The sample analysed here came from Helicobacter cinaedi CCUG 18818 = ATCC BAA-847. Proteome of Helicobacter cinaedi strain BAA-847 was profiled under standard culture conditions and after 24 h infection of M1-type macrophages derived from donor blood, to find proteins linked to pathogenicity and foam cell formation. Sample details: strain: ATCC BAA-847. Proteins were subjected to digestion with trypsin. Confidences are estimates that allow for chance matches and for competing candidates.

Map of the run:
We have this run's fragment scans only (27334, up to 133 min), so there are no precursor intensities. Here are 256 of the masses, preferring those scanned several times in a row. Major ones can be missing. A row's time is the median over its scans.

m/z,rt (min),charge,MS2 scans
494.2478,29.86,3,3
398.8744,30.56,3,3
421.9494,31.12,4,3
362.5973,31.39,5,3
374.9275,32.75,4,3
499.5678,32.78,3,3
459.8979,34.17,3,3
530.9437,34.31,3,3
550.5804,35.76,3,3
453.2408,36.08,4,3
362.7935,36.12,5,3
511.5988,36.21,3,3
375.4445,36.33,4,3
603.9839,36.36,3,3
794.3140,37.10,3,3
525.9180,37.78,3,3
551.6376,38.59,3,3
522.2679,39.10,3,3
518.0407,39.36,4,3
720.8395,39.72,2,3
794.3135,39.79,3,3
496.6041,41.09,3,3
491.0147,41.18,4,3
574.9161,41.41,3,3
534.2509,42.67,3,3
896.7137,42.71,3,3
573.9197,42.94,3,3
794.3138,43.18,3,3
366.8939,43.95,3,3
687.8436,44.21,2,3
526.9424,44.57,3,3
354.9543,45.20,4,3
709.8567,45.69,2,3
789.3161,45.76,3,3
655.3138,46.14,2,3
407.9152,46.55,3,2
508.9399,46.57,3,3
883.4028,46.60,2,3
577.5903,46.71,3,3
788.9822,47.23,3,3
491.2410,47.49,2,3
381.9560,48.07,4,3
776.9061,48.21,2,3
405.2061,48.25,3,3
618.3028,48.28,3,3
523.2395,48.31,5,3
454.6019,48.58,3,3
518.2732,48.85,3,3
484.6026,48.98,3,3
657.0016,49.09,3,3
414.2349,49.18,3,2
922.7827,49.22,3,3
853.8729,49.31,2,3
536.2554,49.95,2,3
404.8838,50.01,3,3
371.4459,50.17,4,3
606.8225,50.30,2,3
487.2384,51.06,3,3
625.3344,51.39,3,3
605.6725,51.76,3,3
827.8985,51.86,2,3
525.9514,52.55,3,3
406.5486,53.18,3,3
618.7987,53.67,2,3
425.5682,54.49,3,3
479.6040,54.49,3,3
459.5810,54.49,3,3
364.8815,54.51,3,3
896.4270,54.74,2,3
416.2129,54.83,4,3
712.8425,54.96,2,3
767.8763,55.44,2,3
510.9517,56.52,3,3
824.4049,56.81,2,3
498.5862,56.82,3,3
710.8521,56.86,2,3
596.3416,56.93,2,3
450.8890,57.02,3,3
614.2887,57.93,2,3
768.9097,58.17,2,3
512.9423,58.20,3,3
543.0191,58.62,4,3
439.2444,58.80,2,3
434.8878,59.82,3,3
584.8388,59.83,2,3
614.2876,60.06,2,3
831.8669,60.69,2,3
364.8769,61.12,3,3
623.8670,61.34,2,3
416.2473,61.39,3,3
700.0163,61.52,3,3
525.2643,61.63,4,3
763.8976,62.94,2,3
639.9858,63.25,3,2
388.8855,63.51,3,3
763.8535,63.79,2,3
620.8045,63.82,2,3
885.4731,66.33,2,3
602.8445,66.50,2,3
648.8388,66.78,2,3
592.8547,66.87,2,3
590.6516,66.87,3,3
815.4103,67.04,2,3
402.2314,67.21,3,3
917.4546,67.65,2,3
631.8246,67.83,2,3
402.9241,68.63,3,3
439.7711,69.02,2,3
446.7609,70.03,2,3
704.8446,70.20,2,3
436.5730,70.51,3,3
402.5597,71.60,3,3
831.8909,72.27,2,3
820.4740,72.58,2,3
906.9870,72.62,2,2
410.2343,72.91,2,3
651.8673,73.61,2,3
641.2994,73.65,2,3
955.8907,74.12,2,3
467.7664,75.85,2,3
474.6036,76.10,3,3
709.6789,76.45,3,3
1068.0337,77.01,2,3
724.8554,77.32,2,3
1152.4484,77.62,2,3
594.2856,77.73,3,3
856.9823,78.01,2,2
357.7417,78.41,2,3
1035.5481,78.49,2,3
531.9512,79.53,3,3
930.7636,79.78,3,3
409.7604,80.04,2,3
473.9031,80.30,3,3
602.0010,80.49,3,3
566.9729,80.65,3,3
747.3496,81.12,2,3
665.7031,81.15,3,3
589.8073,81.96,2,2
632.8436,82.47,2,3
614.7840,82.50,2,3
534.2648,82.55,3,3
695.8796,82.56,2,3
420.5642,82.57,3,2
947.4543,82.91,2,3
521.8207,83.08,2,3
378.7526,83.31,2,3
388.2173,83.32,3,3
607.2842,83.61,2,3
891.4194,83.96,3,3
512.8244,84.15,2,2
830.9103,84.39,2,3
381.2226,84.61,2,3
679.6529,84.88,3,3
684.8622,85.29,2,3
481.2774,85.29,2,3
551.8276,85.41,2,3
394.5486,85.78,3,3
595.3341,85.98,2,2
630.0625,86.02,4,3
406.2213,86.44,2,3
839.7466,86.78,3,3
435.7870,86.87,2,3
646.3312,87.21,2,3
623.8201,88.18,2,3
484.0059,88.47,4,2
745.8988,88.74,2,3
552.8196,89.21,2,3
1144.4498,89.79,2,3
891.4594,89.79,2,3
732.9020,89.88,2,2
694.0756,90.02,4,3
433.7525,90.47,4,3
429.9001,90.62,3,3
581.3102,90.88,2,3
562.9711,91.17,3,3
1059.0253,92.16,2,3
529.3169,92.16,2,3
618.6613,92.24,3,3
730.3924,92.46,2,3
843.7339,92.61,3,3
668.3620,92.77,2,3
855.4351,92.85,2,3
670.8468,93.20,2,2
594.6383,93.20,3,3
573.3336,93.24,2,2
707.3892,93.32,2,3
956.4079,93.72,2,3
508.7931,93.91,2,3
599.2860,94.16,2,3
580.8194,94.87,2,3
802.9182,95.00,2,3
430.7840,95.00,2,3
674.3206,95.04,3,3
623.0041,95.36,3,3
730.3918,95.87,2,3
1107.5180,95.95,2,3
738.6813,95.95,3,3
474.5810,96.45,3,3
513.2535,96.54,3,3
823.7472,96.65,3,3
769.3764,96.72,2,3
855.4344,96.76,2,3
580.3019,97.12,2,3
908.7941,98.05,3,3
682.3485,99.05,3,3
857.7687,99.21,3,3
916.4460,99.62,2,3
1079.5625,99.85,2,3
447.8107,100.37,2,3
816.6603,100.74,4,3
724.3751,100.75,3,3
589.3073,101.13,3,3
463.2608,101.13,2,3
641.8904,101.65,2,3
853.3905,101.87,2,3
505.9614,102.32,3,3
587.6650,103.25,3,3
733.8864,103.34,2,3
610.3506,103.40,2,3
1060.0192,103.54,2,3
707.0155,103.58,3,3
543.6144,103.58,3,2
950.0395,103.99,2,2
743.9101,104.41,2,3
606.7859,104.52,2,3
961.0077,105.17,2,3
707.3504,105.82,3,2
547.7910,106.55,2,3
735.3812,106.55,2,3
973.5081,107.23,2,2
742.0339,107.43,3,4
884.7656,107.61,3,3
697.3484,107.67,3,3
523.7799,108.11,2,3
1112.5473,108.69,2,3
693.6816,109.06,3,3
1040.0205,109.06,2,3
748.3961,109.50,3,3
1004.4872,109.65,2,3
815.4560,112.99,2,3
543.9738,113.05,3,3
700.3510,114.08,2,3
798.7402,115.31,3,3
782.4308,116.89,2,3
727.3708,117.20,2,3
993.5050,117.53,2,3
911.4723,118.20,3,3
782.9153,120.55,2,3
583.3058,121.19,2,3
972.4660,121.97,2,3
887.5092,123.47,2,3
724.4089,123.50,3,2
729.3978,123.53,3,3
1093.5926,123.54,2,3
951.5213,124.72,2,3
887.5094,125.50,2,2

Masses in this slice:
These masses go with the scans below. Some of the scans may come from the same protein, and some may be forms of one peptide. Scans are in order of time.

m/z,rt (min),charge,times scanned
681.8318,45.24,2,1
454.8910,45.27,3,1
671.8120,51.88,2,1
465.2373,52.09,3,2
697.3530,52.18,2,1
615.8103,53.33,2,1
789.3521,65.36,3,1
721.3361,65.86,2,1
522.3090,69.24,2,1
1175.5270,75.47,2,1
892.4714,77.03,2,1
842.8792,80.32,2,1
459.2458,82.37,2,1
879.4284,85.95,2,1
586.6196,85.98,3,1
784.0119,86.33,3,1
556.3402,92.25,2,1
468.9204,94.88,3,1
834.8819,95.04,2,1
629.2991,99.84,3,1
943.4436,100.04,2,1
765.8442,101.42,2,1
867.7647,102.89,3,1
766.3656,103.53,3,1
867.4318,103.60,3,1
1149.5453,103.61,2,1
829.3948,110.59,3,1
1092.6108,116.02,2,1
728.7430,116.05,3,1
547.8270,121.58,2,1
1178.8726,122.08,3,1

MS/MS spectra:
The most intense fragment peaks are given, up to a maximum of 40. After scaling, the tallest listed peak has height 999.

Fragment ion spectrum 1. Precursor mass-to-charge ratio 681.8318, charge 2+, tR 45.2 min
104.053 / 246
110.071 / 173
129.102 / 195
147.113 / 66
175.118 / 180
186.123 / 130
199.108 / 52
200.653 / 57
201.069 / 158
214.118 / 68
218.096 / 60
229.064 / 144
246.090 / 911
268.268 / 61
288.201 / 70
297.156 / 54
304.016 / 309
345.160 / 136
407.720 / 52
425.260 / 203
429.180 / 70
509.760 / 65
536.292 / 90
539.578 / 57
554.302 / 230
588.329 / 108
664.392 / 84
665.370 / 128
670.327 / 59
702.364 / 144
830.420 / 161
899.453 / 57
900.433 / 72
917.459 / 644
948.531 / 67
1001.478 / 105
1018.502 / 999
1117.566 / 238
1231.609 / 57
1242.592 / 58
Potential peptides:
  MNVTSQNYHIR 99%
Assignments: y1 = 175.118; y2 = 288.201; y3 = 425.260; y4 = 588.329; y5 = 702.364; y6 = 830.420; y7 = 917.459; y8 = 1018.502; y8(2+) = 509.760; y9 = 1117.566; y10 = 1231.609; b2 = 246.090; b3 = 345.160; y7-H2O = 899.453; y7-NH3 = 900.433; y8-NH3 = 1001.478; b2-NH3 = 229.064; b4-NH3 = 429.180; a2 = 218.096; int. NV-CO = 186.123; int. NV = 214.118; Imm-M = 104.053; Imm-H = 110.071

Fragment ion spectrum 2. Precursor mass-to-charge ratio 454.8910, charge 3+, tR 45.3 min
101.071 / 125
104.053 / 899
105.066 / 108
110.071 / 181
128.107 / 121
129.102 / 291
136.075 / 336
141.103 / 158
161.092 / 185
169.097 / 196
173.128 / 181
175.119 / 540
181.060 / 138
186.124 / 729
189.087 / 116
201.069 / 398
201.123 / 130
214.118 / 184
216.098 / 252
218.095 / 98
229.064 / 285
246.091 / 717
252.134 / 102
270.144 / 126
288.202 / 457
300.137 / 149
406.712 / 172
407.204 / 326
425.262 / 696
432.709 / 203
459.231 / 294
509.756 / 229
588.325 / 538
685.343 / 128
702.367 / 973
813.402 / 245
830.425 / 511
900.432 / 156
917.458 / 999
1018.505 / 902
Same neutral mass as scan 1, at another charge and at about the same time. Recurring here: that scan's y2, y3, y4, y5, y6, y7, y8 and y8(2+).
Potential peptides:
  MNVTSQNYHIR 99%
Assignments: y1 = 175.119; y2 = 288.202; y3 = 425.262; y4 = 588.325; y5 = 702.367; y6 = 830.425; y7 = 917.458; y7(2+) = 459.231; y8 = 1018.505; y8(2+) = 509.756; b2 = 246.091; y5-NH3 = 685.343; y6-NH3 = 813.402; y6-NH3(2+) = 407.204; y7-NH3 = 900.432; b2-NH3 = 229.064; a2 = 218.095; int. TS-CO = 161.092; int. VT-CO = 173.128; int. NV-CO = 186.124; int. TS = 189.087; int. VT = 201.123; int. NV = 214.118; int. SQ = 216.098; Imm-Q = 101.071; Imm-M = 104.053; Imm-H = 110.071; Imm-Y = 136.075

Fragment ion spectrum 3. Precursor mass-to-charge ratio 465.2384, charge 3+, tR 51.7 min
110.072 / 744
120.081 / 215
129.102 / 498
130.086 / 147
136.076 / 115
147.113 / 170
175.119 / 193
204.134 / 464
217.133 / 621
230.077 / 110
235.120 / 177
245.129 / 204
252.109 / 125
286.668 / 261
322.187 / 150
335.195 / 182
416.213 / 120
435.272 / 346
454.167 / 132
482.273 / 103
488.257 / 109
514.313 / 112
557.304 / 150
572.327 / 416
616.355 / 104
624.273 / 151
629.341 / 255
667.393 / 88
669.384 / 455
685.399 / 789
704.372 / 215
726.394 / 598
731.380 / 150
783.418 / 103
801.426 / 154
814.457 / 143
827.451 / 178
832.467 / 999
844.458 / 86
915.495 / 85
Potential peptides:
  HNDSLGTPHIFR 99%
Assignments: y1 = 175.119; y2 = 322.187; y3 = 435.272; y4 = 572.327; y4(2+) = 286.668; y5 = 669.384; y5(2+) = 335.195; y7 = 827.451; b2 = 252.109; b4 = 454.167; b6 = 624.273; Imm-H = 110.072; Imm-F = 120.081

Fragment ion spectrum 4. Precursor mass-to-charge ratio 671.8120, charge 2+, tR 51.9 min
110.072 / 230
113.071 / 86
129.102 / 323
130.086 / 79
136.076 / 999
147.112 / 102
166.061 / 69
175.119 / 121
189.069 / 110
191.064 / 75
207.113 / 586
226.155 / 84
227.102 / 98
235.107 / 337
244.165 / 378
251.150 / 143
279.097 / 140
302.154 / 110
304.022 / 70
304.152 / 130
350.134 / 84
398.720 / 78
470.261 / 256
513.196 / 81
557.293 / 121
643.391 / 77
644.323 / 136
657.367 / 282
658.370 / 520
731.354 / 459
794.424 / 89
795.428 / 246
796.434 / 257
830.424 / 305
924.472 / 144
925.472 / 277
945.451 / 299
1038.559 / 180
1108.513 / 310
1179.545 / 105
Potential peptides:
  YAYDVSSSPEPK 99%
Assignments: y1 = 147.112; y2 = 244.165; y4 = 470.261; y5 = 557.293; y6 = 644.323; y7 = 731.354; y8 = 830.424; y9 = 945.451; y10 = 1108.513; y11 = 1179.545; b2 = 235.107; b4 = 513.196; y1-H2O = 129.102; y1-NH3 = 130.086; y2-H2O = 226.155; a2 = 207.113; int. PE = 227.102; int. YD = 279.097; int. AYD = 350.134; Imm-Y = 136.076

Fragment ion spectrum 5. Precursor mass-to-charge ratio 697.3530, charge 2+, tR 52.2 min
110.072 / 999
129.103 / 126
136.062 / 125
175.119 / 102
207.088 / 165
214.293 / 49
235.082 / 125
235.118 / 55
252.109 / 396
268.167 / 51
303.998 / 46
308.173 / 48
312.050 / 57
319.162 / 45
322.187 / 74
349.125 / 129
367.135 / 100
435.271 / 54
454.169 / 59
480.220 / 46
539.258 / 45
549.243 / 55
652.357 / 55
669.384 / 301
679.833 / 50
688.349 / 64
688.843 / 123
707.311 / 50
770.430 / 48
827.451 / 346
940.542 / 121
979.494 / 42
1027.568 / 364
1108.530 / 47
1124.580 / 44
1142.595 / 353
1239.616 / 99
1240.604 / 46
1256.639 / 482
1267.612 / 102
The same neutral mass as scan 3, in a different charge state and at about the same time. Shared peaks include that scan's b2, b4, y1, y2, y3, y5 and y7.
Potential peptides:
  HNDSLGTPHIFR 99%
Assignments: y1 = 175.119; y2 = 322.187; y3 = 435.271; y5 = 669.384; y6 = 770.430; y7 = 827.451; y8 = 940.542; y9 = 1027.568; y10 = 1142.595; y11 = 1256.639; b2 = 252.109; b3 = 367.135; b4 = 454.169; b9(2+) = 480.220; y5-NH3 = 652.357; y10-H2O = 1124.580; y11-NH3 = 1239.616; b2-NH3 = 235.082; b3-H2O = 349.125; b5-H2O = 549.243; b7-H2O = 707.311; parent-H2O(2+) = 688.349; parent-NH3(2+) = 688.843; int. PH = 235.118; Imm-H = 110.072

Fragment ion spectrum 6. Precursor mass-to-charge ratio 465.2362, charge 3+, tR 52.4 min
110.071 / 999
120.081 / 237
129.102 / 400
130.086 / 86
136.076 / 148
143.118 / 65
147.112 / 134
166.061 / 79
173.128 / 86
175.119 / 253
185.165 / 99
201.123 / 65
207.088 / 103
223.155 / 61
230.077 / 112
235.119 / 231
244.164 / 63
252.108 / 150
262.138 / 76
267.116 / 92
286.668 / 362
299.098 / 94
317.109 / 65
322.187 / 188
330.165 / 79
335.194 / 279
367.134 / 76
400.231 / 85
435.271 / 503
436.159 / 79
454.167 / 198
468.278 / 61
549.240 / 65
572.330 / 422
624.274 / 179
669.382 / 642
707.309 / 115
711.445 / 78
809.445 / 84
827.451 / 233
The same neutral mass as scan 5, in a different charge state and at about the same time. Shared peaks include scan 5's b2, b3, b4, y1, y2, y3, y5 and y7.
Potential peptides:
  HNDSLGTPHIFR 99%
Assignments: y1 = 175.119; y2 = 322.187; y3 = 435.271; y4 = 572.330; y4(2+) = 286.668; y5 = 669.382; y5(2+) = 335.194; y7 = 827.451; b2 = 252.108; b3 = 367.134; b4 = 454.167; b6 = 624.274; y7-H2O = 809.445; b4-H2O = 436.159; b5-H2O = 549.240; b7-H2O = 707.309; int. SL-CO = 173.128; int. SL = 201.123; int. ND = 230.077; int. PH = 235.119; int. NDS-H2O = 299.098; int. NDS = 317.109; Imm-H = 110.071; Imm-F = 120.081

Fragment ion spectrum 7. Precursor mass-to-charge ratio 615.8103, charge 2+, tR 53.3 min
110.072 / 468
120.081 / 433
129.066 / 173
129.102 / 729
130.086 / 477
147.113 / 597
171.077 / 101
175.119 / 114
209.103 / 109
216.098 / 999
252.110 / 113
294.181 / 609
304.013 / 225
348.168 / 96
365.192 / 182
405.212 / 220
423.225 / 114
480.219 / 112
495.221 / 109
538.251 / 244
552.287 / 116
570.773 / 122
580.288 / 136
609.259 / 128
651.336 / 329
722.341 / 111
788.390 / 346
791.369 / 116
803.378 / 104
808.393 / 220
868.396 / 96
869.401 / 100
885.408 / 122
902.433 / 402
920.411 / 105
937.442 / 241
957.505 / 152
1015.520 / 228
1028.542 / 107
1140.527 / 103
Potential peptides:
  TNLNHLDEFK 99%
Assignments: y1 = 147.113; y2 = 294.181; y3 = 423.225; y4 = 538.251; y5 = 651.336; y6 = 788.390; y7 = 902.433; y8 = 1015.520; b2 = 216.098; b5 = 580.288; b7 = 808.393; b8 = 937.442; y1-H2O = 129.102; y1-NH3 = 130.086; y3-H2O = 405.212; y7-NH3 = 885.408; b7-NH3 = 791.369; b8-NH3 = 920.411; a5 = 552.287; int. NH = 252.110; int. LNH = 365.192; int. NHLD = 480.219; int. HLDE = 495.221; Imm-H = 110.072; Imm-F = 120.081

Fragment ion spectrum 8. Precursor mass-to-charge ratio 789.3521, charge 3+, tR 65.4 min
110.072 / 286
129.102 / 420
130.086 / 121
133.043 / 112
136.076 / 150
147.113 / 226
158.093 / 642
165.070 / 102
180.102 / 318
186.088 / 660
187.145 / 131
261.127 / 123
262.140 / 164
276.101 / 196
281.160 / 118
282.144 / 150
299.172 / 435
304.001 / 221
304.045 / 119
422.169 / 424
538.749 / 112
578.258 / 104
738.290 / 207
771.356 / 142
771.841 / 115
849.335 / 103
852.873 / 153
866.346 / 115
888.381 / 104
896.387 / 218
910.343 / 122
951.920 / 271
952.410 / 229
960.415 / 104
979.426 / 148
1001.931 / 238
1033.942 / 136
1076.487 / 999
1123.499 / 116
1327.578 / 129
Potential peptides:
  NAIM[+15.9949]QSYDVNHPLQC[+57.0215]GVC[+57.0215]DK with an M+1 precursor 99%
Assignments: y1 = 147.113; y2 = 262.140; y3 = 422.169; y4(2+) = 261.127; y5 = 578.258; y6 = 738.290; y7 = 866.346; y8 = 979.426; y9 = 1076.487; y9(2+) = 538.749; y11 = 1327.578; y13(2+) = 771.356; y14(2+) = 852.873; y15(2+) = 896.387; y16(2+) = 960.415; y17(2+) = 1033.942; b2 = 186.088; b3 = 299.172; y1-H2O = 129.102; y1-NH3 = 130.086; y7-NH3 = 849.335; y16-NH3(2+) = 951.920; b3-H2O = 281.160; b3-NH3 = 282.144; a2 = 158.093; int. M[+15.9949]Q = 276.101; Imm-H = 110.072; Imm-C(cam) = 133.043; Imm-Y = 136.076

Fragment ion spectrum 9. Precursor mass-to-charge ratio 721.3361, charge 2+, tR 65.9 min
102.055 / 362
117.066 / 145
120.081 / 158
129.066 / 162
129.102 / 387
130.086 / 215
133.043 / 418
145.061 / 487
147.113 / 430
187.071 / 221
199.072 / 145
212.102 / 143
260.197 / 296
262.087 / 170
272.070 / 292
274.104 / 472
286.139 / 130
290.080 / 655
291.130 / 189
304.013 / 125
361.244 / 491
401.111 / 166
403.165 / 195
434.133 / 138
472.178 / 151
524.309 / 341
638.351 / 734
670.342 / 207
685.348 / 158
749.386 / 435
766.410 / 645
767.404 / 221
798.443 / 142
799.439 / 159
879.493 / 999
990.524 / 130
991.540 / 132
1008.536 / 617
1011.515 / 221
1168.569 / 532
Potential peptides:
  SGEC[+57.0215]ELQNYTLK 99%
Assignments: y1 = 147.113; y2 = 260.197; y3 = 361.244; y4 = 524.309; y5 = 638.351; y6 = 766.410; y7 = 879.493; y8 = 1008.536; y9 = 1168.569; b2 = 145.061; b3 = 274.104; b4 = 434.133; y1-H2O = 129.102; y1-NH3 = 130.086; y6-NH3 = 749.386; y8-H2O = 990.524; a2 = 117.066; int. GE = 187.071; int. EC[+57.0215]-CO = 262.087; int. EC[+57.0215]-H2O = 272.070; int. EC[+57.0215] = 290.080; int. C[+57.0215]EL = 403.165; Imm-E = 102.055; Imm-C(cam) = 133.043

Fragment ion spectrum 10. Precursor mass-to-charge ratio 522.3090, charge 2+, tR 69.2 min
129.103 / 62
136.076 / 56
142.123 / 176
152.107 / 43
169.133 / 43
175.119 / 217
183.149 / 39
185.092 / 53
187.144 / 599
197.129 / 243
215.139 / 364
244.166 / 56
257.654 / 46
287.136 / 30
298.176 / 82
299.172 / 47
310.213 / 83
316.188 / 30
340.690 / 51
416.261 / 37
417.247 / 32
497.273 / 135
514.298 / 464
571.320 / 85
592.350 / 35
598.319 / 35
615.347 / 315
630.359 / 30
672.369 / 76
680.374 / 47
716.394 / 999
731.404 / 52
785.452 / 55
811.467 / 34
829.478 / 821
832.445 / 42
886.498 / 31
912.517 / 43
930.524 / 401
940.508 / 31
Potential peptides:
  ITITTPIER 99%
Assignments: y1 = 175.119; y3 = 417.247; y4 = 514.298; y4(2+) = 257.654; y5 = 615.347; y6 = 716.394; y7 = 829.478; y8 = 930.524; b2 = 215.139; y2-NH3 = 287.136; y4-NH3 = 497.273; y5-NH3 = 598.319; y5-H2O(2+) = 299.172; y7-H2O = 811.467; y8-H2O = 912.517; b2-H2O = 197.129; b3-H2O = 310.213; a2 = 187.144; int. TIT-H2O = 298.176; int. TIT = 316.188

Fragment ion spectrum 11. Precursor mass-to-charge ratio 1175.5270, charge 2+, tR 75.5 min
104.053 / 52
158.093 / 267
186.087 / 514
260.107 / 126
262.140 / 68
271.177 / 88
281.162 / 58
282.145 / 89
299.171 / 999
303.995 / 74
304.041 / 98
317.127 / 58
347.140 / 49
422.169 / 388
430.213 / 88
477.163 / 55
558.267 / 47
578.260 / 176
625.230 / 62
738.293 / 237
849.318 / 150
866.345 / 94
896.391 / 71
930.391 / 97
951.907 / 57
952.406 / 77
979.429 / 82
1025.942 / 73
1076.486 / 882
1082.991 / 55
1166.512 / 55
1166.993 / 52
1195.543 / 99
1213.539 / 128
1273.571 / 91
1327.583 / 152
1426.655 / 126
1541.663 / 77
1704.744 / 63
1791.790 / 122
Potential peptides:
  NAIMQSYDVNHPLQC[+57.0215]GVC[+57.0215]DK with an M+1 precursor 99%
Assignments: y2 = 262.140; y3 = 422.169; y5 = 578.260; y6 = 738.293; y7 = 866.345; y8 = 979.429; y9 = 1076.486; y10 = 1213.539; y11 = 1327.583; y12 = 1426.655; y13 = 1541.663; y14 = 1704.744; y15 = 1791.790; y15(2+) = 896.391; y17(2+) = 1025.942; b2 = 186.087; b3 = 299.171; b4 = 430.213; b5 = 558.267; b11 = 1273.571; y7-NH3 = 849.318; y10-H2O = 1195.543; y16-NH3(2+) = 951.907; b3-H2O = 281.162; b3-NH3 = 282.145; a2 = 158.093; a3 = 271.177; parent-NH3(2+) = 1166.512; int. MQ = 260.107; int. C[+57.0215]GV = 317.127; int. MQS = 347.140; Imm-M = 104.053; y16-NH3(2+) iso1 = 952.406

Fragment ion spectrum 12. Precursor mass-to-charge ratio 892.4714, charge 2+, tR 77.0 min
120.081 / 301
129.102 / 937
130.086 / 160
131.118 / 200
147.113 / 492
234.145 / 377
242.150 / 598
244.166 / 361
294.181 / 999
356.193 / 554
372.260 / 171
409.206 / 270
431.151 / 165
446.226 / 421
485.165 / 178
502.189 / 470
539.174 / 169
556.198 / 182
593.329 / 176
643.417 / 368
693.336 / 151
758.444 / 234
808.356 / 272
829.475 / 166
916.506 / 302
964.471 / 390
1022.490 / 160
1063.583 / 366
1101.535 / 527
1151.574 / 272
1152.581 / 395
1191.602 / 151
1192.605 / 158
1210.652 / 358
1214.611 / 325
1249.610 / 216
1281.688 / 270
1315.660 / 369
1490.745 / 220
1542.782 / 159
Potential peptides:
  IQNLTLHNQEALDFK 99%
Assignments: y1 = 147.113; y2 = 294.181; y3 = 409.206; y5 = 593.329; y8 = 964.471; y9 = 1101.535; y10 = 1214.611; y11 = 1315.660; y13 = 1542.782; b2 = 242.150; b3 = 356.193; b10 = 1191.602; b13 = 1490.745; y1-H2O = 129.102; y1-NH3 = 130.086; b8-H2O = 916.506; Imm-F = 120.081; b10 iso1 = 1192.605

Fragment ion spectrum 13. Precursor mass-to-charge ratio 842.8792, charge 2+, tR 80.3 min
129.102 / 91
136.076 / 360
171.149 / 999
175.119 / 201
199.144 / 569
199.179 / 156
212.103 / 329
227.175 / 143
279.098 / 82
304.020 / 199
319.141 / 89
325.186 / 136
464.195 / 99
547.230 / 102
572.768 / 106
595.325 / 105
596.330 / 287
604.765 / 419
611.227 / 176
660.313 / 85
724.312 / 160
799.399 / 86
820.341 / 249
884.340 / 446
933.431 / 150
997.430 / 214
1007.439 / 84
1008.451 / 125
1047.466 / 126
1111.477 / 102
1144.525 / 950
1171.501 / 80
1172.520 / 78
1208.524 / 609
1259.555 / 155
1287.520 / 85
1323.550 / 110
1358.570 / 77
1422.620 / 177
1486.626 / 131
Potential peptides:
  VVYDPNLC[+57.0215]IM[+15.9949]C[+57.0215]ER 99%
Assignments: y1 = 175.119; y3 = 464.195; y4 = 611.227; y5 = 724.312; y6 = 884.340; y7 = 997.430; y8 = 1111.477; y9 = 1208.524; y9(2+) = 604.765; y10 = 1323.550; y11 = 1486.626; b2 = 199.144; y5-CH4SO = 660.313; y6-CH4SO = 820.341; y7-CH4SO = 933.431; y8-CH4SO = 1047.466; y8-H2O(2+) = 547.230; y9-CH4SO = 1144.525; y9-CH4SO(2+) = 572.768; y10-CH4SO = 1259.555; y11-CH4SO = 1422.620; a2 = 171.149; int. PN = 212.103; int. YD = 279.098; int. PNL = 325.186; Imm-Y = 136.076

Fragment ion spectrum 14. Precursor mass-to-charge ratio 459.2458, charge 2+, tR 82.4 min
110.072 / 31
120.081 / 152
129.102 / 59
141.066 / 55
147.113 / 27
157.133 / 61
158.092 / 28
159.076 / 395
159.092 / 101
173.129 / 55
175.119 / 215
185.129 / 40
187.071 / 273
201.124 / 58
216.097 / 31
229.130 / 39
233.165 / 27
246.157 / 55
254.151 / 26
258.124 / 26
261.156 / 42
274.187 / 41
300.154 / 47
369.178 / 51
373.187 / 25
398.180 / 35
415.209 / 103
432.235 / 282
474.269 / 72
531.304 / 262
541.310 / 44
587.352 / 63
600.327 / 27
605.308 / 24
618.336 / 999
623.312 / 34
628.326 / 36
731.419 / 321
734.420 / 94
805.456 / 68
Potential peptides:
  DALSVWAR 99%
Assignments: y1 = 175.119; y2 = 246.157; y3 = 432.235; y4 = 531.304; y5 = 618.336; y6 = 731.419; b2 = 187.071; b3 = 300.154; y1-NH3 = 158.092; y2-NH3 = 229.130; y3-NH3 = 415.209; y5-H2O = 600.327; b4-H2O = 369.178; a2 = 159.076; int. AL-CO = 157.133; int. LS-CO = 173.129; int. AL = 185.129; int. LS = 201.124; int. WA = 258.124; int. SVW = 373.187; Imm-W = 159.092

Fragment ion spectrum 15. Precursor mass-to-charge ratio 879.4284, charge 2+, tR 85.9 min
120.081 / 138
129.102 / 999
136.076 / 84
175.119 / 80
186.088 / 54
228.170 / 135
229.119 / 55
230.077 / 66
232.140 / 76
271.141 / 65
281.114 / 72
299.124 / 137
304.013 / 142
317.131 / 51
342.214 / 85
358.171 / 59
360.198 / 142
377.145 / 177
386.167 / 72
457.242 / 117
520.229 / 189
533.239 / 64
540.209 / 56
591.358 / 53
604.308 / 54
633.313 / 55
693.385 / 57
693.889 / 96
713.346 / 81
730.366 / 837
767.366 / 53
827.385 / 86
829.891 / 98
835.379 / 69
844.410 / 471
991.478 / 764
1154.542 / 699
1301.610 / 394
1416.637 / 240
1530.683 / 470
Potential peptides:
  VKNDFYFNPIC[+57.0215]GAGR 99%
Assignments: y1 = 175.119; y2 = 232.140; y4 = 360.198; y5 = 520.229; y6 = 633.313; y7 = 730.366; y8 = 844.410; y9 = 991.478; y10 = 1154.542; y11 = 1301.610; y12 = 1416.637; y13 = 1530.683; y14(2+) = 829.891; b2 = 228.170; b3 = 342.214; b4 = 457.242; b5 = 604.308; b6 = 767.366; y7-NH3 = 713.346; y8-NH3 = 827.385; int. GAG = 186.088; int. ND = 230.077; int. KND = 358.171; int. NDF = 377.145; int. NDFY = 540.209; Imm-F = 120.081; Imm-Y = 136.076

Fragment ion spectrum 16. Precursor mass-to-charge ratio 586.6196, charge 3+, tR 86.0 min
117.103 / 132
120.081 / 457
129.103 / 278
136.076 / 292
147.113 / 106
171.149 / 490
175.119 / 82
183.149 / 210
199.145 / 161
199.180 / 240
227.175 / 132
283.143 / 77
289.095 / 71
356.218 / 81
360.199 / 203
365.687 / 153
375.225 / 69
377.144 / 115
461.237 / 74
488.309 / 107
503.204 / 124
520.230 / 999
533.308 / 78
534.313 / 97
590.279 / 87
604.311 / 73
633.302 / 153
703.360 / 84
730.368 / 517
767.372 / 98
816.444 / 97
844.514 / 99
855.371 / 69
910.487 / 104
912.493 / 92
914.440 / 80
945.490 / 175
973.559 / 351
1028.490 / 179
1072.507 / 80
The same neutral mass as scan 15, at another charge and at about the same time. Shared peaks include that scan's b5, b6, y1, y4, y5 and y7.
Potential peptides:
  VKNDFYFNPIC[+57.0215]GAGR 99%
Assignments: y1 = 175.119; y4 = 360.199; y5 = 520.230; y7 = 730.368; y7(2+) = 365.687; b5 = 604.311; b6 = 767.372; b7 = 914.440; b8 = 1028.490; y5-NH3 = 503.204; int. C[+57.0215]GA = 289.095; int. NDF = 377.144; Imm-F = 120.081; Imm-Y = 136.076
Likely interfering peptide: VVEGSIVLLDK, 2+, precursor 586.35. Ions: y1 = 147.113; b2 = 199.145; y3 = 375.225; y4 = 488.309; y8 = 844.514; y9 = 973.559

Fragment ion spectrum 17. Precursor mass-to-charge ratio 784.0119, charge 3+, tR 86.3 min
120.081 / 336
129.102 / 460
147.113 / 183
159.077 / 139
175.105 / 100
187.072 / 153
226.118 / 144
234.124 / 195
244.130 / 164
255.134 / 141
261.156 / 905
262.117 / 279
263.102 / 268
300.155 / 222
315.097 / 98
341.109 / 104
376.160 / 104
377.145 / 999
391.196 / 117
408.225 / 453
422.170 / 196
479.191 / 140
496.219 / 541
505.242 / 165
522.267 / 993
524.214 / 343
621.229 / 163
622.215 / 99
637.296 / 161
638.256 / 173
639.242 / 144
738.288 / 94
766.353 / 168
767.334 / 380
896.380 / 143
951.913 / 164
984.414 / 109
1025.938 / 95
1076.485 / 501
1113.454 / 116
Potential peptides:
  N[+0.9840]AIMQSYDVNHPLQC[+57.0215]GVC[+57.0215]DK 80%
Assignments: y1 = 147.113; y3 = 422.170; y6 = 738.288; y9 = 1076.485; y15(2+) = 896.380; y17(2+) = 1025.938; b2 = 187.072; b3 = 300.155; y1-H2O = 129.102; y2-H2O = 244.130; y16-NH3(2+) = 951.913; a2 = 159.077

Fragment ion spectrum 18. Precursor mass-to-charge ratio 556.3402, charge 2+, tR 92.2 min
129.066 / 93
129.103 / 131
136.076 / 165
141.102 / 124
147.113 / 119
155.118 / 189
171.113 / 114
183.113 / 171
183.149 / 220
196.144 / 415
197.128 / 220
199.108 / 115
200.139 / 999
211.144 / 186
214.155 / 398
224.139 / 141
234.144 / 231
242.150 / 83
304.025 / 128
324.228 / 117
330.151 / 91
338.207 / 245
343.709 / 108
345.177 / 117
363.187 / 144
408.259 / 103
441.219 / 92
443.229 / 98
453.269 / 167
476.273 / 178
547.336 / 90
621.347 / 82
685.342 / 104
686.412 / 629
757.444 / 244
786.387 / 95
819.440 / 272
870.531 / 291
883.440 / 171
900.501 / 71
Potential peptides:
  QILAPLLESK 99%
Assignments: y1 = 147.113; y2 = 234.144; y3 = 363.187; y4 = 476.273; y6 = 686.412; y6(2+) = 343.709; y7 = 757.444; y8 = 870.531; b2 = 242.150; y1-H2O = 129.103; y3-H2O = 345.177; b2-H2O = 224.139; b3-NH3 = 338.207; b4-H2O = 408.259; a2 = 214.155; parent-H2O(2+) = 547.336; int. PL-CO = 183.149; int. PL = 211.144; int. PLL = 324.228; int. PLLE = 453.269
Likely interfering peptide: NIPTMLFM[+15.9949]K, 2+, precursor 555.79. Ions: y3 = 441.219; y5 = 685.342; y6 = 786.387; y7 = 883.440

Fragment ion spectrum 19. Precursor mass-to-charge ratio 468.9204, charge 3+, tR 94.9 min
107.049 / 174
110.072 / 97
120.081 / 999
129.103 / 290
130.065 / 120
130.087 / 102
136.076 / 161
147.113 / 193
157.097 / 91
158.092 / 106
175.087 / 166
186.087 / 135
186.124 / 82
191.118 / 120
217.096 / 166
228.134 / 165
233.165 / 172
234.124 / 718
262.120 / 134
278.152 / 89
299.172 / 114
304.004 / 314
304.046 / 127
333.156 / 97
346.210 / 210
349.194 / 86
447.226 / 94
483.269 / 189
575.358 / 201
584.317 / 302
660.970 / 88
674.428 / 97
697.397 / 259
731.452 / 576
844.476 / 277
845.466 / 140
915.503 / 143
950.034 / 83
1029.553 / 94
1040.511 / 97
Potential peptides:
  NFINAFLTHAQK with an M+1 precursor 99%
Assignments: y1 = 147.113; y3 = 346.210; y4 = 483.269; y5 = 584.317; y6 = 697.397; y7 = 844.476; y8 = 915.503; y9 = 1029.553; b2 = 262.120; y1-H2O = 129.103; y1-NH3 = 130.087; a2 = 234.124; int. NA-CO = 158.092; int. NA = 186.087; int. IN = 228.134; int. INA = 299.172; int. NAF = 333.156; Imm-H = 110.072; Imm-F = 120.081

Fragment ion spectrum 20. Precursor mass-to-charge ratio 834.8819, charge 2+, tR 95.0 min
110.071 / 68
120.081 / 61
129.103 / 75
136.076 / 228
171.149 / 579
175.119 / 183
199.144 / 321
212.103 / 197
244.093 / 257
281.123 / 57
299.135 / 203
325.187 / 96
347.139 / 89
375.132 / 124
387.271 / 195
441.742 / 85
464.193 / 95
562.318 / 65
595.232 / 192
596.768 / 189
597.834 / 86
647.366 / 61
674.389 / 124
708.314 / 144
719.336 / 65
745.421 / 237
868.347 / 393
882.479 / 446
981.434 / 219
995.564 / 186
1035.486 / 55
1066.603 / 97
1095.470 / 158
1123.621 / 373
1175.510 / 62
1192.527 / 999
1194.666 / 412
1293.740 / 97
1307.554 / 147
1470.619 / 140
Against scan 13, this peptide measures about 15.99 Da lighter. Recurring here: that scan's b2, y1 and y3. Moved by the same mass: scan 13's y4 to 595.232, y5 to 708.314, y6 to 868.347, y7 to 981.434, y8 to 1095.470.
Potential peptides:
  VVYDPNLC[+57.0215]IMC[+57.0215]ER 99%
Assignments: y1 = 175.119; y3 = 464.193; y4 = 595.232; y5 = 708.314; y6 = 868.347; y7 = 981.434; y8 = 1095.470; y9 = 1192.527; y9(2+) = 596.768; y10 = 1307.554; y11 = 1470.619; b2 = 199.144; y9-NH3 = 1175.510; a2 = 171.149; int. PN = 212.103; int. PNL = 325.187; Imm-Y = 136.076
Likely interfering peptide: ADGMVAGAIHATADVLR, 2+, precursor 834.43. Ions: b3 = 244.093; b4 = 375.132; y3 = 387.271; y7 = 745.421; y8 = 882.479; y9 = 995.564; y10 = 1066.603; y11 = 1123.621; y12 = 1194.666

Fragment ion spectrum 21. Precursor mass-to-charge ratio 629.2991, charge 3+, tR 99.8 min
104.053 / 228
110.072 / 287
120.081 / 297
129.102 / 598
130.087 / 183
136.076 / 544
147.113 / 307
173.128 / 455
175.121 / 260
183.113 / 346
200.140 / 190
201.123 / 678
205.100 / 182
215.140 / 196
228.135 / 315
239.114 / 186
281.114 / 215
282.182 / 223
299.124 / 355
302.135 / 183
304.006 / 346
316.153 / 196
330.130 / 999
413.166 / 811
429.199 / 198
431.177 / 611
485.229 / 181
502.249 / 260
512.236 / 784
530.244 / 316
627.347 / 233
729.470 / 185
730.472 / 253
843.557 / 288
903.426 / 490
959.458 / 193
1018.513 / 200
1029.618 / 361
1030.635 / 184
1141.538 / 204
Potential peptides:
  DGMNILTHTPEIMEER 60%
Assignments: y1 = 175.121; y7 = 903.426; y9 = 1141.538; Imm-M = 104.053; Imm-H = 110.072

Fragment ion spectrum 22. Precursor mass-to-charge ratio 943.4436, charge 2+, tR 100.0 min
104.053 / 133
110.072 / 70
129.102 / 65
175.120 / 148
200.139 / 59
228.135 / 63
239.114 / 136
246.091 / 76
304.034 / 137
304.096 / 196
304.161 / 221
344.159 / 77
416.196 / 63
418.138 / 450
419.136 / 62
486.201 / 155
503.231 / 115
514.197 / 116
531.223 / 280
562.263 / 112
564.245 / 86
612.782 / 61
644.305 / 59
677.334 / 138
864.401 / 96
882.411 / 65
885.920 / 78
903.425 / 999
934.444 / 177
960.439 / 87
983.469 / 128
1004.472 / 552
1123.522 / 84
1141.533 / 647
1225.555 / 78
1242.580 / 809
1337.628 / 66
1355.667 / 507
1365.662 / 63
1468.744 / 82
Potential peptides:
  DGMNILTHTPEIMEER 99%
Assignments: y1 = 175.120; y2 = 304.161; y4 = 564.245; y5 = 677.334; y7 = 903.425; y8 = 1004.472; y9 = 1141.533; y10 = 1242.580; y11 = 1355.667; y12 = 1468.744; y15(2+) = 885.920; b3 = 304.096; b4 = 418.138; b5 = 531.223; b6 = 644.305; b8 = 882.411; b9 = 983.469; y9-H2O = 1123.522; y9-H2O(2+) = 562.263; y10-NH3 = 1225.555; y10-H2O(2+) = 612.782; b5-NH3 = 514.197; b8-H2O = 864.401; a5 = 503.231; parent-H2O(2+) = 934.444; int. NI-CO = 200.139; int. NI = 228.135; int. TH = 239.114; int. MN = 246.091; int. GMNI = 416.196; Imm-M = 104.053; Imm-H = 110.072

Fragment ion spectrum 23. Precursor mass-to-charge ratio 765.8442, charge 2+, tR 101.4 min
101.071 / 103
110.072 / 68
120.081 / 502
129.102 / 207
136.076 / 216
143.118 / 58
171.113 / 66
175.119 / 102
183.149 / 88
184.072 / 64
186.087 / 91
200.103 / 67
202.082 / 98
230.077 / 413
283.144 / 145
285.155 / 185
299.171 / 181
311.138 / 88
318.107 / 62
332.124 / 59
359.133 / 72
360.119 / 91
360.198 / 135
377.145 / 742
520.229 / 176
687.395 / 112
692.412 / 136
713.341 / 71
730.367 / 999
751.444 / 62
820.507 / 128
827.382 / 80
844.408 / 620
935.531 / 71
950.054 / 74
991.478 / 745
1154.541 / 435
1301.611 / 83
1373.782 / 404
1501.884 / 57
Compared with scan 16, the neutral mass is about 227.16 Da lighter. The peaks in common include that scan's y1, y4, y5 and y7. Shifted by that mass: scan 16's b5 to 377.145 (b3 here).
Potential peptides:
  NDFYFNPIC[+57.0215]GAGR 99%
Assignments: y1 = 175.119; y4 = 360.198; y5 = 520.229; y7 = 730.367; y8 = 844.408; y9 = 991.478; y10 = 1154.541; y11 = 1301.611; b2 = 230.077; b3 = 377.145; y7-NH3 = 713.341; y8-NH3 = 827.382; b3-H2O = 359.133; b3-NH3 = 360.119; a2 = 202.082; int. GAG = 186.087; int. FY-CO = 283.144; int. FY = 311.138; Imm-F = 120.081; Imm-Y = 136.076
Likely interfering peptide: VAQVGQVLKPIEVDKGFVTLR, 3+, precursor 766.12. Ions: b2 = 171.113; b3 = 299.171; y6 = 692.412; y7 = 820.507; y8 = 935.531; y12 = 1373.782

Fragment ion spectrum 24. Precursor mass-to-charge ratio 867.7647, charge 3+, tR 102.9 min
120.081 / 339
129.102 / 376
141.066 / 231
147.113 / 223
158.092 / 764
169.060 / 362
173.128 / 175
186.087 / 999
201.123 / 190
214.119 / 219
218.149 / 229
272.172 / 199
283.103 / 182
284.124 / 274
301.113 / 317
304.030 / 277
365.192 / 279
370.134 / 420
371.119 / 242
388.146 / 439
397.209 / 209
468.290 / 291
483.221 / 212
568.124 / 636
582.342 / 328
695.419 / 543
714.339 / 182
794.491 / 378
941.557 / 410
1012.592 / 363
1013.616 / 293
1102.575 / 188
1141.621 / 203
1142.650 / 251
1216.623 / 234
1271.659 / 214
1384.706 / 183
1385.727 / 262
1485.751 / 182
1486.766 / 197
Potential peptides:
  NADSINVGNQTTNEEAFVLNHIAK with an M+2 precursor 95%
Assignments: y1 = 147.113; y2 = 218.149; y4 = 468.290; y5 = 582.342; y6 = 695.419; y7 = 794.491; y8 = 941.557; y9 = 1012.592; y10 = 1141.621; y12 = 1384.706; y13 = 1485.751; b2 = 186.087; b3 = 301.113; b4 = 388.146; b7 = 714.339; y1-H2O = 129.102; y2-NH3 = 201.123; b2-NH3 = 169.060; b3-H2O = 283.103; b4-H2O = 370.134; b4-NH3 = 371.119; b5-H2O = 483.221; a2 = 158.092; int. NV = 214.119; int. LNH = 365.192; Imm-F = 120.081; y13 iso1 = 1486.766

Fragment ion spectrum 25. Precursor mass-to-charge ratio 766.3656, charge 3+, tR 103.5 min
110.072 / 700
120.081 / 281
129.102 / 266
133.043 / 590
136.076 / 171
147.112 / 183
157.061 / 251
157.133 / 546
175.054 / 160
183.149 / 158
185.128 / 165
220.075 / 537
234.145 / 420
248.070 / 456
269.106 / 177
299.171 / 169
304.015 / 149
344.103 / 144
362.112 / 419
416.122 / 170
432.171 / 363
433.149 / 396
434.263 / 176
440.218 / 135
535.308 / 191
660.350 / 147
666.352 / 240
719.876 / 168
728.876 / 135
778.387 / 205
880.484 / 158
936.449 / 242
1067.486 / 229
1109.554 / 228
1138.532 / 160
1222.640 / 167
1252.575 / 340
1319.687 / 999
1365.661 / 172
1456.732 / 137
Potential peptides:
  C[+57.0215]SNAIYMHPLNDTLMTSLSK with an M+1 precursor 99%
Assignments: y1 = 147.112; y2 = 234.145; y4 = 434.263; y5 = 535.308; y6 = 666.352; y8 = 880.484; y10 = 1109.554; y11 = 1222.640; y12 = 1319.687; y12(2+) = 660.350; y13 = 1456.732; y13(2+) = 728.876; b2 = 248.070; b3 = 362.112; b4 = 433.149; y1-H2O = 129.102; y13-H2O(2+) = 719.876; b3-H2O = 344.103; b4-NH3 = 416.122; a1 = 133.043; a2 = 220.075; int. AI-CO = 157.133; int. AI = 185.128; int. MH = 269.106; int. NAI = 299.171; int. YMH = 432.171; int. PLND = 440.218; Imm-H = 110.072; Imm-Y = 136.076

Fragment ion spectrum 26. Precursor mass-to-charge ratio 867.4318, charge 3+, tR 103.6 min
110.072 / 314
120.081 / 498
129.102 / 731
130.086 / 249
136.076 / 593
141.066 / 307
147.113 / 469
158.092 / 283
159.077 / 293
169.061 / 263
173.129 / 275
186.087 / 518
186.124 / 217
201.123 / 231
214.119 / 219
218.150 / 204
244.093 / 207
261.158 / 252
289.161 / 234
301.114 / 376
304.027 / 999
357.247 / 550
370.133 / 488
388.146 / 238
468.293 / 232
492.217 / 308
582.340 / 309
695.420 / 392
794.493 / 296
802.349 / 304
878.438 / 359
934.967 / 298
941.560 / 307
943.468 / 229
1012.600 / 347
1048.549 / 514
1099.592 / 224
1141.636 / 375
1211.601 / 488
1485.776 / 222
Potential peptides:
  NADSINVGNQTTNEEAFVLNHIAK with an M+1 precursor 99%
Assignments: y1 = 147.113; y2 = 218.150; y4 = 468.293; y5 = 582.340; y6 = 695.420; y7 = 794.493; y8 = 941.560; y9 = 1012.600; y10 = 1141.636; y13 = 1485.776; y17(2+) = 943.468; b2 = 186.087; b3 = 301.114; b4 = 388.146; y1-H2O = 129.102; y1-NH3 = 130.086; y2-NH3 = 201.123; y17-NH3(2+) = 934.967; b2-NH3 = 169.061; b4-H2O = 370.133; a2 = 158.092; int. NV-CO = 186.124; int. NV = 214.119; int. NE = 244.093; Imm-H = 110.072; Imm-F = 120.081

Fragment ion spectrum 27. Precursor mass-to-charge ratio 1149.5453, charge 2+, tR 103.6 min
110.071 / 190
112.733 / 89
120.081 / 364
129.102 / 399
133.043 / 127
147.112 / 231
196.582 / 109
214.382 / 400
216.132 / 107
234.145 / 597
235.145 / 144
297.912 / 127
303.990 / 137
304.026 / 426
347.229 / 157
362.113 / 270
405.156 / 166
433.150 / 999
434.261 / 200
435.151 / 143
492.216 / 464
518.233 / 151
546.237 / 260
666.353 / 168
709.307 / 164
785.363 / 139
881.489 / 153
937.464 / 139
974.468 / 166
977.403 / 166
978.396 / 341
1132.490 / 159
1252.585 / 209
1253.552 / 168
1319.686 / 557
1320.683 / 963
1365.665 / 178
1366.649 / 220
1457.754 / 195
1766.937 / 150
Potential peptides:
  C[+57.0215]SNAIYMHPLNDTLMTSLSK with an M+2 precursor 98%
Assignments: y1 = 147.112; y2 = 234.145; y3 = 347.229; y4 = 434.261; y6 = 666.353; y12 = 1319.686; b3 = 362.113; b4 = 433.150; b5 = 546.237; b6 = 709.307; b8 = 977.403; y1-H2O = 129.102; y2-H2O = 216.132; a1 = 133.043; a4 = 405.156; Imm-H = 110.071; y12 iso1 = 1320.683

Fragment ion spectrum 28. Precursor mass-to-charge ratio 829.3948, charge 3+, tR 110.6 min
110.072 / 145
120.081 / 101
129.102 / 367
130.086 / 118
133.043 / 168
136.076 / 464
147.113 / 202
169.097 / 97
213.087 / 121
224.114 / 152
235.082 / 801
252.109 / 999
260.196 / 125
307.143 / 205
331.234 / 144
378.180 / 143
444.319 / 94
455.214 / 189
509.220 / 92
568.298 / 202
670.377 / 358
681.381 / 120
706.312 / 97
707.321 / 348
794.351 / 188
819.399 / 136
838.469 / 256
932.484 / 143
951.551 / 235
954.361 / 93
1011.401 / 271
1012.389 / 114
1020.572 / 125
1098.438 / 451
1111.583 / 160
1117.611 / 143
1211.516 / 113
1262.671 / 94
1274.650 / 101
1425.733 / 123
Potential peptides:
  KEGIEIPAIC[+57.0215]YLSGC[+57.0215]SPTMAC[+57.0215]K with an M+1 precursor 99%
Assignments: y1 = 147.113; y2 = 307.143; y3 = 378.180; y4 = 509.220; y6 = 707.321; y7 = 794.351; y9 = 1011.401; y10 = 1098.438; y11 = 1211.516; b6 = 670.377; b8 = 838.469; b9 = 951.551; b10 = 1111.583; b11 = 1274.650; y1-H2O = 129.102; y1-NH3 = 130.086; int. PA = 169.097; Imm-C(cam) = 133.043; Imm-Y = 136.076

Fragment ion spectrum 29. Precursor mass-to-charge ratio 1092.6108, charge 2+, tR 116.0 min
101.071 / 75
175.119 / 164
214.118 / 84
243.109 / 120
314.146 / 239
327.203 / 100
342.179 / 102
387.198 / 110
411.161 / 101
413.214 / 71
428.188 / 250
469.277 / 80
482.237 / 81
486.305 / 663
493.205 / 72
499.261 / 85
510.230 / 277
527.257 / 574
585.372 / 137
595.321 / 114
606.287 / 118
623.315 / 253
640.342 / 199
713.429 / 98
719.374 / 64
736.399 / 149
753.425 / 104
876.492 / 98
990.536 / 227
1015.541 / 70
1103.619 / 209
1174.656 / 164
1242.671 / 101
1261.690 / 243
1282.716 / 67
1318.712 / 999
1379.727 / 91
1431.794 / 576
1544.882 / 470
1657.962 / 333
Potential peptides:
  NAQNVIILGSAINYQVPTLR 99%
Assignments: y1 = 175.119; y4 = 486.305; y5 = 585.372; y6 = 713.429; y7 = 876.492; y8 = 990.536; y9 = 1103.619; y10 = 1174.656; y11 = 1261.690; y12 = 1318.712; y13 = 1431.794; y14 = 1544.882; y15 = 1657.962; b3 = 314.146; b4 = 428.188; b5 = 527.257; b6 = 640.342; b7 = 753.425; y4-NH3 = 469.277; b4-NH3 = 411.161; b5-NH3 = 510.230; b6-NH3 = 623.315; b7-NH3 = 736.399; a5 = 499.261; int. NV = 214.118; int. QN = 243.109; int. NVI = 327.203; int. QNV = 342.179; int. AQNV = 413.214; Imm-Q = 101.071

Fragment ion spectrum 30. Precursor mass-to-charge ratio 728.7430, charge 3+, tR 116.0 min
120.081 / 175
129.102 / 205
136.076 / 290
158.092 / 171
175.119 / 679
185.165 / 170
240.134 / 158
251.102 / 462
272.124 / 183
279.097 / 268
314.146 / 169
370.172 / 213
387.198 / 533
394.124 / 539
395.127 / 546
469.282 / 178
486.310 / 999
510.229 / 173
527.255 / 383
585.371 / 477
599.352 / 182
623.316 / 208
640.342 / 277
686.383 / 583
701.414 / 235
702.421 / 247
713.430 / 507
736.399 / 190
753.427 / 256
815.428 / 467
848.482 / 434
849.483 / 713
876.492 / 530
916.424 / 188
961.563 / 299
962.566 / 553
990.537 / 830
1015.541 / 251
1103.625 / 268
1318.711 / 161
Same neutral mass as scan 29, at another charge and at about the same time. Recurring here: scan 29's b7, y1, y5, y6, y7, y8, y9 and y12.
Potential peptides:
  NAQNVIILGSAINYQVPTLR 99%
Assignments: y1 = 175.119; y5 = 585.371; y6 = 713.430; y7 = 876.492; y8 = 990.537; y9 = 1103.625; y12 = 1318.711; b3 = 314.146; b5 = 527.255; b6 = 640.342; b7 = 753.427; y4-NH3 = 469.282; b5-NH3 = 510.229; b6-NH3 = 623.316; b7-NH3 = 736.399; b8-NH3 = 849.483; a2 = 158.092; Imm-Y = 136.076

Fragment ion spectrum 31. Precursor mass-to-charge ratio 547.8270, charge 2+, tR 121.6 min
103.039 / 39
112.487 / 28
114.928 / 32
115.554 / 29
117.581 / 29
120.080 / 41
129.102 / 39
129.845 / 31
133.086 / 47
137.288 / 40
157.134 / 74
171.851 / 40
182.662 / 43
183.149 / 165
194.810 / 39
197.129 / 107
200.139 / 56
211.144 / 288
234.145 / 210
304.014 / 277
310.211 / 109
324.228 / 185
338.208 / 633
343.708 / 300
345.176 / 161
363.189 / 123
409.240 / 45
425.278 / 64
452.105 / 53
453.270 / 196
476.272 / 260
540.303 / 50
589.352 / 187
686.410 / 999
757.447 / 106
Compared with scan 18, this peptide measures about 17.03 Da lighter. Shared peaks include scan 18's y2, y3, y4, y6, y6(2+) and y7.
Potential peptides:
  [-17.0265]-QILAPLLESK 99%
Assignments: y2 = 234.145; y3 = 363.189; y4 = 476.272; y5 = 589.352; y6 = 686.410; y6(2+) = 343.708; y7 = 757.447; b3 = 338.208; b4 = 409.240; y1-H2O = 129.102; y3-H2O = 345.176; a2 = 197.129; a3 = 310.211; int. PL-CO = 183.149; int. PL = 211.144; int. PLL = 324.228; int. PLLE = 453.270; int. PLLES = 540.303

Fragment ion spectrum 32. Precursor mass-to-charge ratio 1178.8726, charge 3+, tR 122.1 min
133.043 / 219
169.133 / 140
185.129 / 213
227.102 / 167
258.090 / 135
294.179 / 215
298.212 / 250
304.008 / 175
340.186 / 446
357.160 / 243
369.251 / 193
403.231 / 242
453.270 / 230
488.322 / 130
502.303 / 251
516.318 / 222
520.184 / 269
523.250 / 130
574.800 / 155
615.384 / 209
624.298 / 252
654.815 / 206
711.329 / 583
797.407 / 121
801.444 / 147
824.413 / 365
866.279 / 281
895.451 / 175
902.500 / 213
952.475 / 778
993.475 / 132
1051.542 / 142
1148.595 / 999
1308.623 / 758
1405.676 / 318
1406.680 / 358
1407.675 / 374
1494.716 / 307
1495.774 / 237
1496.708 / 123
Potential peptides:
  ALIAFVGETPC[+57.0215]FDC[+57.0215]GEC[+57.0215]ISVC[+57.0215]PVGALSTNDFK 99%
Assignments: y2 = 294.179; y4 = 523.250; y5 = 624.298; y6 = 711.329; y7 = 824.413; y8 = 895.451; y9 = 952.475; y10 = 1051.542; y11 = 1148.595; y11(2+) = 574.800; y12 = 1308.623; y12(2+) = 654.815; y14 = 1494.716; b2 = 185.129; b3 = 298.212; b4 = 369.251; b5 = 516.318; b6 = 615.384; b8 = 801.444; b9 = 902.500; a5 = 488.322; int. PC[+57.0215] = 258.090; int. VC[+57.0215]P = 357.160; int. PC[+57.0215]FD = 520.184; Imm-C(cam) = 133.043

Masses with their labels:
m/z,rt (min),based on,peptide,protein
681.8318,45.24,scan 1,MNVTSQNYHIR,nuoG
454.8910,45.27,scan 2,MNVTSQNYHIR,nuoG
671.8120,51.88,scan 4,YAYDVSSSPEPK,nuoG
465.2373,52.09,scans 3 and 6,HNDSLGTPHIFR,nuoG
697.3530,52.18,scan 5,HNDSLGTPHIFR,nuoG
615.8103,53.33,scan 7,TNLNHLDEFK,nuoG
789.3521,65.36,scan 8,NAIM[+15.9949]QSYDVNHPLQC[+57.0215]GVC[+57.0215]DK with an M+1 precursor,nuoG
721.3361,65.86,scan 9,SGEC[+57.0215]ELQNYTLK,nuoG
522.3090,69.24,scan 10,ITITTPIER,nuoG
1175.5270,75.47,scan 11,NAIMQSYDVNHPLQC[+57.0215]GVC[+57.0215]DK with an M+1 precursor,nuoG
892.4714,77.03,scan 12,IQNLTLHNQEALDFK,nuoG
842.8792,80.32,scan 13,VVYDPNLC[+57.0215]IM[+15.9949]C[+57.0215]ER,nuoG
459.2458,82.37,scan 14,DALSVWAR,nuoG
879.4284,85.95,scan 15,VKNDFYFNPIC[+57.0215]GAGR,nuoG
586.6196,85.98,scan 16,VKNDFYFNPIC[+57.0215]GAGR,nuoG
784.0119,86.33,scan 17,N[+0.9840]AIMQSYDVNHPLQC[+57.0215]GVC[+57.0215]DK (uncertain),"nuoG, if the peptide is right"
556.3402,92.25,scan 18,QILAPLLESK,nuoG
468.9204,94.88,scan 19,NFINAFLTHAQK with an M+1 precursor,nuoG
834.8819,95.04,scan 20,VVYDPNLC[+57.0215]IMC[+57.0215]ER,nuoG
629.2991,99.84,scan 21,DGMNILTHTPEIMEER (uncertain),"nuoG, if the peptide is right"
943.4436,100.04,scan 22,DGMNILTHTPEIMEER,nuoG
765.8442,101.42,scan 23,NDFYFNPIC[+57.0215]GAGR,nuoG
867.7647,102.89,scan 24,NADSINVGNQTTNEEAFVLNHIAK with an M+2 precursor,nuoG
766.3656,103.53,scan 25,C[+57.0215]SNAIYMHPLNDTLMTSLSK with an M+1 precursor,nuoG
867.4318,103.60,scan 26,NADSINVGNQTTNEEAFVLNHIAK with an M+1 precursor,nuoG
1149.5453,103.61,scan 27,C[+57.0215]SNAIYMHPLNDTLMTSLSK with an M+2 precursor,nuoG
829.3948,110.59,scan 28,KEGIEIPAIC[+57.0215]YLSGC[+57.0215]SPTMAC[+57.0215]K with an M+1 precursor,nuoG
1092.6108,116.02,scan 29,NAQNVIILGSAINYQVPTLR,nuoG
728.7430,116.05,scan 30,NAQNVIILGSAINYQVPTLR,nuoG
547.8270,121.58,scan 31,[-17.0265]-QILAPLLESK,nuoG
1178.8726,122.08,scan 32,ALIAFVGETPC[+57.0215]FDC[+57.0215]GEC[+57.0215]ISVC[+57.0215]PVGALSTNDFK,nuoG

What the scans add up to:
- Scans 1, 2, 3, 4, 5, 6, 7, 8, 9, 10, 11, 12, 13, 14, 15, 16, 18, 19, 20, 22, 23, 24, 25, 26, 27, 28, 29, 30, 31 and 32: 20 peptides of NADH dehydrogenase subunit G (nuoG, A0AAI8MLV2). These scans cover residues 27-48, 68-126, 138-150, 186-193, 197-228, 258-296, 308-388, 400-419 and 459-477 of its 840 residues. Scans 17 and 21 may belong here too.